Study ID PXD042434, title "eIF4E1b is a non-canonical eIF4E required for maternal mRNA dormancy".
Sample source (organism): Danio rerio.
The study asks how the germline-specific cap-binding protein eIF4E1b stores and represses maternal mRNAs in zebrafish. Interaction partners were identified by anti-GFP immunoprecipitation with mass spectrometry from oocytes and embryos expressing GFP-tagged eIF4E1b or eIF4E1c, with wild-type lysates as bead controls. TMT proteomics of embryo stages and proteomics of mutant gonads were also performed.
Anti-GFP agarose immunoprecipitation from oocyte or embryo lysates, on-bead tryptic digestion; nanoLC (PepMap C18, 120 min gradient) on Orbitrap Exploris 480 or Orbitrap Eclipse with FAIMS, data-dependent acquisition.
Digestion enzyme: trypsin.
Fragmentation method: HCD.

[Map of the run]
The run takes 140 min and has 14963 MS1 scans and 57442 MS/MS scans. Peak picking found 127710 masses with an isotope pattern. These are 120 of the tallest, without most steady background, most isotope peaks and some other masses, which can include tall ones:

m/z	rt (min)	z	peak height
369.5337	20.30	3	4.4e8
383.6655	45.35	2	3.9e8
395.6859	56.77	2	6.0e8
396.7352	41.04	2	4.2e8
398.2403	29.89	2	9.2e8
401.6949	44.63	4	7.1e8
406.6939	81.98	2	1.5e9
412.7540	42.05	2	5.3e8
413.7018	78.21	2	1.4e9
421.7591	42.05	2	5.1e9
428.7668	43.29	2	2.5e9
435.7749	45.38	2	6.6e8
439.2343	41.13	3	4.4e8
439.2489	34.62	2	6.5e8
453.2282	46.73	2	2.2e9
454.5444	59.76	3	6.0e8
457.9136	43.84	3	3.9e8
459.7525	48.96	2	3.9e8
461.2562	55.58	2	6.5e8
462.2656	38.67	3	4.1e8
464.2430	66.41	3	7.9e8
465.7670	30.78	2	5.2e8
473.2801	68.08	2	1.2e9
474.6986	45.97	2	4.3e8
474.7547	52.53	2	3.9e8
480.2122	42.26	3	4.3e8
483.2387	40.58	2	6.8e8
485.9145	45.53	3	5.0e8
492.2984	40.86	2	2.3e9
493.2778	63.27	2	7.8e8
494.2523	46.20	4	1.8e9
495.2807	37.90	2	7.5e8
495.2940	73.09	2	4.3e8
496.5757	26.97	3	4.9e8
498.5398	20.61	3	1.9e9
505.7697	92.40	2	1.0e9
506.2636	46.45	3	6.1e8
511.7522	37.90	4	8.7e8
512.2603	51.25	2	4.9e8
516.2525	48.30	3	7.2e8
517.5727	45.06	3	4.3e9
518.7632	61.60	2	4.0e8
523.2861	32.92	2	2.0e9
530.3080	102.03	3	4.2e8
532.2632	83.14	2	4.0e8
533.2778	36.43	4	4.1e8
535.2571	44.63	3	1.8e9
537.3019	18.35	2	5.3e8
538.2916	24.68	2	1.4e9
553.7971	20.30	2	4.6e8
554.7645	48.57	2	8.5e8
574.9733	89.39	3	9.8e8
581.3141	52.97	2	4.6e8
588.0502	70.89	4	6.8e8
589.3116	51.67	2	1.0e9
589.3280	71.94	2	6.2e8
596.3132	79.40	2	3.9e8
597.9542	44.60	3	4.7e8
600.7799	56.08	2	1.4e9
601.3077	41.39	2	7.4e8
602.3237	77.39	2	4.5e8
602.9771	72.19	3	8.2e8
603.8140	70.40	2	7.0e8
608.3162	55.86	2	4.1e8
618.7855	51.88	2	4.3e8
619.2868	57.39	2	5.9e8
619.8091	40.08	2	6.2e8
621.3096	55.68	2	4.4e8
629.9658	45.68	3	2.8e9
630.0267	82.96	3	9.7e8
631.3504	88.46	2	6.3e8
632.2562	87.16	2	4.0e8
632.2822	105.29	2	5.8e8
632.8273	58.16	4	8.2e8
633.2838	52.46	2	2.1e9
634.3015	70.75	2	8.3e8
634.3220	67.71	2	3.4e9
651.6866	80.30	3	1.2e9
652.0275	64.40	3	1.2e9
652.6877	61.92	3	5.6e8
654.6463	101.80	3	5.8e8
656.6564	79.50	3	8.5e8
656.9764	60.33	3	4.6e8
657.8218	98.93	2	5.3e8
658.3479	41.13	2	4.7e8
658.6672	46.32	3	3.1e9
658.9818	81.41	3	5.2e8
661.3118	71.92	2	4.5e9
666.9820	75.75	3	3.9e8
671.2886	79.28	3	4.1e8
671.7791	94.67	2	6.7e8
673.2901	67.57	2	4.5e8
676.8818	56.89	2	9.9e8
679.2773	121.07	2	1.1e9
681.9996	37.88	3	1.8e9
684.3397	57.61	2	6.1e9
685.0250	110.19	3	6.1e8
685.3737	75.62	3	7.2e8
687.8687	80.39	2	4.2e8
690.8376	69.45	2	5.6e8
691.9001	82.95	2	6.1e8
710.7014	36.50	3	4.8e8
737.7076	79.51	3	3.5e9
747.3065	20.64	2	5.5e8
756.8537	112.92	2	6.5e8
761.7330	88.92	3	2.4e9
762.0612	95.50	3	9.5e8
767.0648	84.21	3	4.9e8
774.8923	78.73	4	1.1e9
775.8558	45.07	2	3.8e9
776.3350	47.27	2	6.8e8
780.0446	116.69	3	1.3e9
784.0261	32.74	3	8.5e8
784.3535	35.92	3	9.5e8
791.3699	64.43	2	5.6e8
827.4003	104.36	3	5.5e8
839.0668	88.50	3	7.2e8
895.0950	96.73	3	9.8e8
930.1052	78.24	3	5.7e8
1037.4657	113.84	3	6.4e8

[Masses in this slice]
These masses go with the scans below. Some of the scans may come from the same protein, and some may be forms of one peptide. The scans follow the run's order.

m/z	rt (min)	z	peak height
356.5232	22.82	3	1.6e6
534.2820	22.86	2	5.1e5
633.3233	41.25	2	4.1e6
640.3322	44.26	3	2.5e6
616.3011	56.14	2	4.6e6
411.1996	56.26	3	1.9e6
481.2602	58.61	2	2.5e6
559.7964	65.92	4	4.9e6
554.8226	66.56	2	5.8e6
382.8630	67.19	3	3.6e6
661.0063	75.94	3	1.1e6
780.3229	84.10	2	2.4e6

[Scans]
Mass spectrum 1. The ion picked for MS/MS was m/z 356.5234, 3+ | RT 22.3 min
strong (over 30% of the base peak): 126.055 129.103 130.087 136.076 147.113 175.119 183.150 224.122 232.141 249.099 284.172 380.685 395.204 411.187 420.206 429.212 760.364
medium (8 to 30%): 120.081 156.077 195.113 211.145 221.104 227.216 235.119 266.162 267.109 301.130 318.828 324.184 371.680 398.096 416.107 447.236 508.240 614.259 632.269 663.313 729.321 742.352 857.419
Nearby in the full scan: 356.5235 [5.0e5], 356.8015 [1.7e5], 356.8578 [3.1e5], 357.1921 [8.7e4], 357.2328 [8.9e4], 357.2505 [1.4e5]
Top candidate: LPPPTDYHK
Chance of being right: 0.99
Peak identities: 147.113: y1, 284.172: y2, 447.236: y3, 224.122: y3++, 663.313: y5, 760.364: y6, 380.685: y6++, 857.419: y7, 429.212: y7++, 318.828: y8+++, 211.145: b2, 129.103: y1-H2O, 130.087: y1-NH3, 266.162: y2-H2O, 742.352: y6-H2O, 371.680: y6-H2O++, 420.206: y7-H2O++, 183.150: a2, 195.113: PP internal, 301.130: YH internal, 411.187: PPTD internal, 508.240: PPPTD internal, 614.259: PTDYH internal, 136.076: imm Y

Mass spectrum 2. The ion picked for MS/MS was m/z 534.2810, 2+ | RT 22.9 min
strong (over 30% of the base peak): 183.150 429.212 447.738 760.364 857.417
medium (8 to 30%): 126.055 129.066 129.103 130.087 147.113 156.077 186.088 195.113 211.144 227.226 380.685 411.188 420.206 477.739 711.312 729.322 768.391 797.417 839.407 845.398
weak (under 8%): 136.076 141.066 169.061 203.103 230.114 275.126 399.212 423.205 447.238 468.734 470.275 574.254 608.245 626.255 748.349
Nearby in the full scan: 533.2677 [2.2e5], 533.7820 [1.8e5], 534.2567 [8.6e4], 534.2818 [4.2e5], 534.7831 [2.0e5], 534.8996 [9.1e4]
The same neutral mass as scan 1, at another charge. Recurring here: that scan's b2, y1, y3, y6, y6++, y7 and y7++.
Top candidate: LPPPTDYHK
Chance of being right: 0.99
Peak identities: 147.113: y1, 447.238: y3, 760.364: y6, 380.685: y6++, 857.417: y7, 429.212: y7++, 477.739: y8++, 211.144: b2, 129.103: y1-H2O, 130.087: y1-NH3, 839.407: y7-H2O, 420.206: y7-H2O++, 468.734: y8-H2O++, 183.150: a2, 195.113: PP internal, 411.188: PPTD internal, 574.254: PPTDY internal, 711.312: PPTDYH internal, 136.076: imm Y

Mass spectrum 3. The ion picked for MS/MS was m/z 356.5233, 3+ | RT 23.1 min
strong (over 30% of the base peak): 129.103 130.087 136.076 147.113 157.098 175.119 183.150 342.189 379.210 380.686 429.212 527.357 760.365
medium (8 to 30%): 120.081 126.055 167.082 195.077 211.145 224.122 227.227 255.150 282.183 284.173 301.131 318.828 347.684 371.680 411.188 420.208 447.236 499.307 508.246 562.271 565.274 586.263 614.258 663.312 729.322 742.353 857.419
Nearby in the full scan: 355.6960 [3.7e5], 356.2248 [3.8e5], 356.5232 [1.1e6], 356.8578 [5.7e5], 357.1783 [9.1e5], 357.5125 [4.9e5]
The same precursor as scan 1. The peaks in common include that scan's y3, y3++, y5, y6, y6++, y7, y7++ and y8+++.
Top candidate: LPPPTDYHK
Chance of being right: 0.99
Peak identities: 147.113: y1, 284.173: y2, 447.236: y3, 224.122: y3++, 663.312: y5, 760.365: y6, 380.686: y6++, 857.419: y7, 429.212: y7++, 318.828: y8+++, 211.145: b2, 129.103: y1-H2O, 130.087: y1-NH3, 742.353: y6-H2O, 371.680: y6-H2O++, 420.208: y7-H2O++, 183.150: a2, 301.131: YH internal, 411.188: PPTD internal, 508.246: PPPTD internal, 614.258: PTDYH internal, 136.076: imm Y
Probably mixed in: RQGYGEGFR, 3+, precursor 357.18. Ions: 175.119: y1, 342.189: b3, 379.210: y3, 562.271: b5, 565.274: y5

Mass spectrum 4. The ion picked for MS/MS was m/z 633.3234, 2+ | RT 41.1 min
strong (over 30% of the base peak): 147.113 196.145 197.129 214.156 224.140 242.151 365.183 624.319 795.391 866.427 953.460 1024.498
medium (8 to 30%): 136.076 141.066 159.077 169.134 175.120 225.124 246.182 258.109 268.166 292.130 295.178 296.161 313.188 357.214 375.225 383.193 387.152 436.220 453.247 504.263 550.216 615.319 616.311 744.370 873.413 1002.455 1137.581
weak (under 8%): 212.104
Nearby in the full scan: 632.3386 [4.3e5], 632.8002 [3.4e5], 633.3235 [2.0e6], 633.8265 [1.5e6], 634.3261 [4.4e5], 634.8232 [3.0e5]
Top candidate: QLASAYQEEVK
Chance of being right: 0.99
Peak identities: 147.113: y1, 246.182: y2, 375.225: y3, 504.263: y4, 795.391: y6, 866.427: y7, 953.460: y8, 1024.498: y9, 1137.581: y10, 242.151: b2, 313.188: b3, 357.214: y3-H2O, 224.140: b2-H2O, 225.124: b2-NH3, 295.178: b3-H2O, 296.161: b3-NH3, 383.193: b4-NH3, 453.247: b5-H2O, 616.311: b6-H2O, 744.370: b7-H2O, 873.413: b8-H2O, 1002.455: b9-H2O, 214.156: a2, 624.319: precursor-H2O++, 141.066: AS-H2O internal, 159.077: AS internal, 258.109: QE internal, 292.130: YQ internal, 387.152: QEE internal, 550.216: YQEE internal, 136.076: imm Y

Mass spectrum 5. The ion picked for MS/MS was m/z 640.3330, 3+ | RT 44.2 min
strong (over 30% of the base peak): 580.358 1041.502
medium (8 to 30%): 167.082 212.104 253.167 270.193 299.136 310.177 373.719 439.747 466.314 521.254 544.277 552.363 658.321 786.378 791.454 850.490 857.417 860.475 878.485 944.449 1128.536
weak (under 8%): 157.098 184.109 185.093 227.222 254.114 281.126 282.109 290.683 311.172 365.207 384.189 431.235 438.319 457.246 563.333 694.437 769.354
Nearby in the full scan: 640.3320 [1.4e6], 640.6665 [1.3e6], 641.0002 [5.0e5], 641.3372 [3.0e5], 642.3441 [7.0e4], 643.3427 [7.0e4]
Top candidate: IRPVNPNSPSAQNSFYK
Chance of being right: 0.99
Peak identities: 310.177: y2, 457.246: y3, 544.277: y4, 658.321: y5, 786.378: y6, 857.417: y7, 944.449: y8, 1041.502: y9, 521.254: y9++, 1128.536: y10, 270.193: b2, 466.314: b4, 580.358: b5, 290.683: b5++, 791.454: b7, 878.485: b8, 439.747: b8++, 769.354: y6-NH3, 253.167: b2-NH3, 563.333: b5-NH3, 860.475: b8-H2O, 431.235: b8-NH3++, 438.319: a4, 552.363: a5, 850.490: a8, 157.098: SP-CO internal, 167.082: SP-H2O internal, 184.109: NP-CO internal, 185.093: SP internal, 212.104: NP internal, 281.126: PNS-H2O internal, 299.136: PNS internal, 311.172: PVN internal, 384.189: PSAQ internal

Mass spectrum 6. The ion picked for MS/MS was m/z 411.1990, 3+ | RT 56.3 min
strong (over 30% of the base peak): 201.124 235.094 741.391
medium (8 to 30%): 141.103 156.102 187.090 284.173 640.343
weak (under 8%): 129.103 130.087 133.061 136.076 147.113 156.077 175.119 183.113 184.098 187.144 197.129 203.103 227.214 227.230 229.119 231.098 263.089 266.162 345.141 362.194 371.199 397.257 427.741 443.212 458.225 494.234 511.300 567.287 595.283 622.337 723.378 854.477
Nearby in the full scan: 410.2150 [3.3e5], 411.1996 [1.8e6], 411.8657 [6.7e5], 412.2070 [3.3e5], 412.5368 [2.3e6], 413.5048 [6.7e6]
Top candidate: DIC[+45.9877]LTENIHK
Chance of being right: 0.90
Peak identities: 147.113: y1, 284.173: y2, 397.257: y3, 511.300: y4, 640.343: y5, 741.391: y6, 371.199: y6++, 854.477: y7, 427.741: y7++, 229.119: b2, 129.103: y1-H2O, 130.087: y1-NH3, 266.162: y2-H2O, 622.337: y5-H2O, 723.378: y6-H2O, 362.194: y6-H2O++, 201.124: a2, 203.103: TE-CO internal, 231.098: TE internal, 235.094: IC[+45.9877]-CO internal, 263.089: IC[+45.9877] internal, 345.141: TEN internal, 458.225: LTEN internal, 494.234: ENIH internal

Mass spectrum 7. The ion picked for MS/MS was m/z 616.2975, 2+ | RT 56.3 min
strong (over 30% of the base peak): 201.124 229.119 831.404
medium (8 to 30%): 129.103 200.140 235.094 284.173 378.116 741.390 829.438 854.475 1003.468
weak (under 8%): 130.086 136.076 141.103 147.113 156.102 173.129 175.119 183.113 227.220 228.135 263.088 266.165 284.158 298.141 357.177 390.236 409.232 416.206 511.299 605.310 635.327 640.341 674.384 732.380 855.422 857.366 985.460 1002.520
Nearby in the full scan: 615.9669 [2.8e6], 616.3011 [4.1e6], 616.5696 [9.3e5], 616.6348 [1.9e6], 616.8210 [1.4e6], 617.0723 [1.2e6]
The same neutral mass as scan 6, in a different charge state and at about the same time. Recurring here: that scan's b2, y1, y2, y4, y5, y6 and y7.
Top candidate: DIC[+45.9877]LTENIHK
Chance of being right: 0.90
Peak identities: 147.113: y1, 284.173: y2, 511.299: y4, 640.341: y5, 741.390: y6, 854.475: y7, 1003.468: y8, 229.119: b2, 378.116: b3, 129.103: y1-H2O, 130.086: y1-NH3, 985.460: y8-H2O, 201.124: a2, 235.094: IC[+45.9877]-CO internal, 263.088: IC[+45.9877] internal, 357.177: ENI internal
Probably mixed in: NLLQNPSPYGVNHTVPPPEPHR, 4+, precursor 616.57. Ions: 175.119: y1, 228.135: b2, 409.232: y3, 635.327: y5, 732.380: y6, 829.438: y7

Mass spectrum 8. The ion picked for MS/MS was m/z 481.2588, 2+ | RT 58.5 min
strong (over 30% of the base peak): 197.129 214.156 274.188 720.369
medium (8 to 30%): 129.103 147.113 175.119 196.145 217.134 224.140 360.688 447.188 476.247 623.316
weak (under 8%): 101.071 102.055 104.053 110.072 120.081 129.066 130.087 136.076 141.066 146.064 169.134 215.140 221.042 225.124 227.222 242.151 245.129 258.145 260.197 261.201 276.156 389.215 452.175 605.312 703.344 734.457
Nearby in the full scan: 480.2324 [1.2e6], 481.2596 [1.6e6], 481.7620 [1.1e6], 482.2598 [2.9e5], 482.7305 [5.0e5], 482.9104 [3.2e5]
Top candidate: QLPFSDVR
Chance of being right: 0.99
Peak identities: 175.119: y1, 274.188: y2, 389.215: y3, 476.247: y4, 623.316: y5, 720.369: y6, 360.688: y6++, 242.151: b2, 703.344: y6-NH3, 224.140: b2-H2O, 225.124: b2-NH3, 101.071: a1, 214.156: a2, 217.134: PF-CO internal, 245.129: PF internal, 447.188: PFSD internal, 120.081: imm F

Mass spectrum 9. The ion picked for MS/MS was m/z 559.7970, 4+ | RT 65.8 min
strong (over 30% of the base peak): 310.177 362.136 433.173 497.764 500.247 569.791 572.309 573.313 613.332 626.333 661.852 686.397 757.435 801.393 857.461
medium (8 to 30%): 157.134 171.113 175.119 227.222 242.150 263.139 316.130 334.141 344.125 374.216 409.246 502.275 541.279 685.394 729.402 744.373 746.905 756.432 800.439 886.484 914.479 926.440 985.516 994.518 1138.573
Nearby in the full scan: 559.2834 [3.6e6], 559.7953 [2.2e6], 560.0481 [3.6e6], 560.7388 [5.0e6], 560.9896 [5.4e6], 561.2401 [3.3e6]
Top candidate: VREDLMGLAIGSHGANIQQAR
Chance of being right: 0.99
Peak identities: 175.119: y1, 374.216: y3, 502.275: y4, 729.402: y6, 800.439: y7, 857.461: y8, 994.518: y9, 497.764: y9++, 541.279: y10++, 1138.573: y11, 569.791: y11++, 626.333: y12++, 661.852: y13++, 746.905: y15++, 500.247: b4, 613.332: b5, 744.373: b6, 801.393: b7, 914.479: b8, 985.516: b9, 886.484: a8, 171.113: GL internal, 242.150: IQ internal

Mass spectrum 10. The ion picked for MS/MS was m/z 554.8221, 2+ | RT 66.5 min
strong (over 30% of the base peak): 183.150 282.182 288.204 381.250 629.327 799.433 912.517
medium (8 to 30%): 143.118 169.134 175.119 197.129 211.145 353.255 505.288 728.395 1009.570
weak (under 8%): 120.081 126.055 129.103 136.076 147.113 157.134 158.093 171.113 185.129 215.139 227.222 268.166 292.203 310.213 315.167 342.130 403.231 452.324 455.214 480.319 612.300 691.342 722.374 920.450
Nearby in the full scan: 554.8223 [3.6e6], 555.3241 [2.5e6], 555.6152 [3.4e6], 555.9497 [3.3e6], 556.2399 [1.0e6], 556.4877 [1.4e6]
Top candidate: VPIAVPEDLR
Chance of being right: 0.99
Peak identities: 175.119: y1, 288.204: y2, 403.231: y3, 629.327: y5, 315.167: y5++, 728.395: y6, 799.433: y7, 912.517: y8, 1009.570: y9, 505.288: y9++, 197.129: b2, 310.213: b3, 381.250: b4, 480.319: b5, 158.093: y1-NH3, 612.300: y5-NH3, 292.203: b3-H2O, 169.134: a2, 353.255: a4, 452.324: a5, 143.118: AV-CO internal, 157.134: IA-CO internal, 171.113: AV internal, 183.150: PI-CO internal, 185.129: IA internal, 211.145: PI internal, 268.166: AVP internal, 282.182: PIA internal, 342.130: PED internal, 455.214: PEDL internal

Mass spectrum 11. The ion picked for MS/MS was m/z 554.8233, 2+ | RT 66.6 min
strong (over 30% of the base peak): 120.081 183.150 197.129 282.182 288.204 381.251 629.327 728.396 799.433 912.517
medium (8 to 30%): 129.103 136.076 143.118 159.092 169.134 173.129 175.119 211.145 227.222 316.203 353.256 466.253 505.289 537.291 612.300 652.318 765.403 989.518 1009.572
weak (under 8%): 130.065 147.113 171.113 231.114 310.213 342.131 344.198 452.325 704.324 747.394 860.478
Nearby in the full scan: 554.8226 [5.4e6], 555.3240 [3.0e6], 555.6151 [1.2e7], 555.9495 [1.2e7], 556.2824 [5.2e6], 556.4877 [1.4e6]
Same precursor as scan 10 and at about the same time. Shared peaks include that scan's y1, y2, y5, y6, y7, y8, y9 and y9++.
Top candidate: VPIAVPEDLR
Chance of being right: 0.99
Peak identities: 175.119: y1, 288.204: y2, 629.327: y5, 728.396: y6, 799.433: y7, 912.517: y8, 1009.572: y9, 505.289: y9++, 197.129: b2, 310.213: b3, 381.251: b4, 612.300: y5-NH3, 169.134: a2, 353.256: a4, 143.118: AV-CO internal, 171.113: AV internal, 183.150: PI-CO internal, 211.145: PI internal, 282.182: PIA internal, 342.131: PED internal

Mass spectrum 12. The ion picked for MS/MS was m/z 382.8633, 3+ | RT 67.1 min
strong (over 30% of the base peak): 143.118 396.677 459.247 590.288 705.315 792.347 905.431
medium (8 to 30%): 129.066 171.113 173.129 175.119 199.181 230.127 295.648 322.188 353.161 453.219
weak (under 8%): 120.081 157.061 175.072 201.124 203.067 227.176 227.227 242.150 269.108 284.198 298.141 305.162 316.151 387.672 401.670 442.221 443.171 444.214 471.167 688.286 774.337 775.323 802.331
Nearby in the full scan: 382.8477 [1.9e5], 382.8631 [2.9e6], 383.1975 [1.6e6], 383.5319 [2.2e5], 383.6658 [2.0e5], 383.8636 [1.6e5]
Top candidate: AGLLSDMHFR
Chance of being right: 0.99
Peak identities: 175.119: y1, 322.188: y2, 459.247: y3, 230.127: y3++, 590.288: y4, 295.648: y4++, 705.315: y5, 353.161: y5++, 792.347: y6, 396.677: y6++, 905.431: y7, 453.219: y7++, 129.066: b2, 242.150: b3, 305.162: y2-NH3, 442.221: y3-NH3, 688.286: y5-NH3, 774.337: y6-H2O, 775.323: y6-NH3, 387.672: y6-H2O++, 444.214: y7-H2O++, 143.118: GL-CO internal, 171.113: GL internal, 173.129: LS-CO internal, 175.072: SD-CO internal, 199.181: LL-CO internal, 201.124: LS internal, 203.067: SD internal, 227.176: LL internal, 269.108: MH internal, 284.198: GLL internal, 298.141: LSD-H2O internal, 316.151: LSD internal, 471.167: SDMH internal, 120.081: imm F

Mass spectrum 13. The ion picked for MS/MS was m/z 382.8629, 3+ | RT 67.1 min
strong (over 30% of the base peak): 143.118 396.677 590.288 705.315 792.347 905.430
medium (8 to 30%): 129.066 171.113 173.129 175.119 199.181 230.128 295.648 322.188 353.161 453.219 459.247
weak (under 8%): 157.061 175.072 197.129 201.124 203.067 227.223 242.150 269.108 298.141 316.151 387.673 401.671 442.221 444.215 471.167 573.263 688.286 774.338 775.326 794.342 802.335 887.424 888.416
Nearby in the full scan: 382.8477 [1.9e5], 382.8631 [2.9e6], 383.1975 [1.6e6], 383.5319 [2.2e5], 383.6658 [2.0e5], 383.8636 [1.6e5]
The same precursor as scan 12 and at about the same time. Shared peaks include that scan's y4, y4++, y5, y5++, y6, y6++, y7 and y7++.
Top candidate: AGLLSDMHFR
Chance of being right: 0.99
Peak identities: 175.119: y1, 322.188: y2, 459.247: y3, 230.128: y3++, 590.288: y4, 295.648: y4++, 705.315: y5, 353.161: y5++, 792.347: y6, 396.677: y6++, 905.430: y7, 453.219: y7++, 129.066: b2, 242.150: b3, 442.221: y3-NH3, 573.263: y4-NH3, 688.286: y5-NH3, 774.338: y6-H2O, 775.326: y6-NH3, 387.673: y6-H2O++, 887.424: y7-H2O, 444.215: y7-H2O++, 143.118: GL-CO internal, 171.113: GL internal, 173.129: LS-CO internal, 175.072: SD-CO internal, 201.124: LS internal, 203.067: SD internal, 269.108: MH internal, 298.141: LSD-H2O internal, 316.151: LSD internal, 471.167: SDMH internal

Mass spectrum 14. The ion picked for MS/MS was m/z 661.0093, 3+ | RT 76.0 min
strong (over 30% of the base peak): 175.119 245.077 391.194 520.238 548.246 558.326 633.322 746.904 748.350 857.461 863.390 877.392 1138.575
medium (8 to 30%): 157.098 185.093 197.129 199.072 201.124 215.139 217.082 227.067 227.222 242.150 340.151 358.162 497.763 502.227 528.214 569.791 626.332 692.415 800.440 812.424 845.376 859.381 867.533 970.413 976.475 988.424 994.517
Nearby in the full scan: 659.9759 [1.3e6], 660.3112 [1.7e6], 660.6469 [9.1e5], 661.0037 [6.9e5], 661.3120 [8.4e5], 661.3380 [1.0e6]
Relative to scan 9, the neutral mass is about 255.15 Da lighter. Shared peaks include scan 9's y7, y8, y9, y9++, y11, y11++, y12++ and y15++.
Top candidate: EDLMGLAIGSHGANIQQAR
Chance of being right: 0.90
Peak identities: 175.119: y1, 800.440: y7, 857.461: y8, 994.517: y9, 497.763: y9++, 1138.575: y11, 569.791: y11++, 626.332: y12++, 746.904: y15++, 812.424: y16++, 245.077: b2, 358.162: b3, 227.067: b2-H2O, 340.151: b3-H2O, 528.214: b5-H2O, 217.082: a2, 242.150: GLA internal

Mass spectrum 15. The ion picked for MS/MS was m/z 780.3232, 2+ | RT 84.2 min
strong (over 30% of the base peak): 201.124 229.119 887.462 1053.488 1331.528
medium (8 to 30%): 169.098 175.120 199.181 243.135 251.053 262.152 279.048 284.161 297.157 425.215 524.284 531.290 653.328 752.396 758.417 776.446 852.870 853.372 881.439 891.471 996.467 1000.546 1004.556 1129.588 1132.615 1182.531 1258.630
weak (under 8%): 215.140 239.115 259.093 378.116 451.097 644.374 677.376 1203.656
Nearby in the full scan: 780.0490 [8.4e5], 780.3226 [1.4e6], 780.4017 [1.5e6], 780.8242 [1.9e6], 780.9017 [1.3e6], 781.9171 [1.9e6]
Top candidate: DIC[+45.9877]EGDEVEVYSR
Chance of being right: 0.90
Peak identities: 175.120: y1, 262.152: y2, 425.215: y3, 524.284: y4, 653.328: y5, 752.396: y6, 881.439: y7, 996.467: y8, 1053.488: y9, 1182.531: y10, 1331.528: y11, 229.119: b2, 378.116: b3, 201.124: a2, 251.053: C[+45.9877]E-CO internal, 279.048: C[+45.9877]E internal, 451.097: C[+45.9877]EGD internal

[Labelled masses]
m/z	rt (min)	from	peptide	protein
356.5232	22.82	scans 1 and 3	LPPPTDYHK	fxr2
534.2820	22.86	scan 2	LPPPTDYHK	fxr2
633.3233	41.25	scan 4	QLASAYQEEVK	fxr2
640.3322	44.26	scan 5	IRPVNPNSPSAQNSFYK	fxr2
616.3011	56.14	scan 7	DIC[+45.9877]LTENIHK	fxr2
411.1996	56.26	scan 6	DIC[+45.9877]LTENIHK	fxr2
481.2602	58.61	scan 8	QLPFSDVR	fxr2
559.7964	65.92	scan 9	VREDLMGLAIGSHGANIQQAR	fxr2
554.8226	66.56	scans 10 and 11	VPIAVPEDLR	fxr2
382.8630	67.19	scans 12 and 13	AGLLSDMHFR	fxr2
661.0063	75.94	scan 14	EDLMGLAIGSHGANIQQAR	fxr2
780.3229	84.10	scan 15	DIC[+45.9877]EGDEVEVYSR	fxr2

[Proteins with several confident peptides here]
- Scans 1, 2, 3, 4, 5, 6, 7, 8, 9, 10, 11, 12, 13, 14 and 15: 10 peptides of Fragile X mental retardation syndrome-related protein 2 (fxr2, Q6NY99). These scans cover residues 41-70, 112-148, 181-190 and 214-245 of its 676 residues.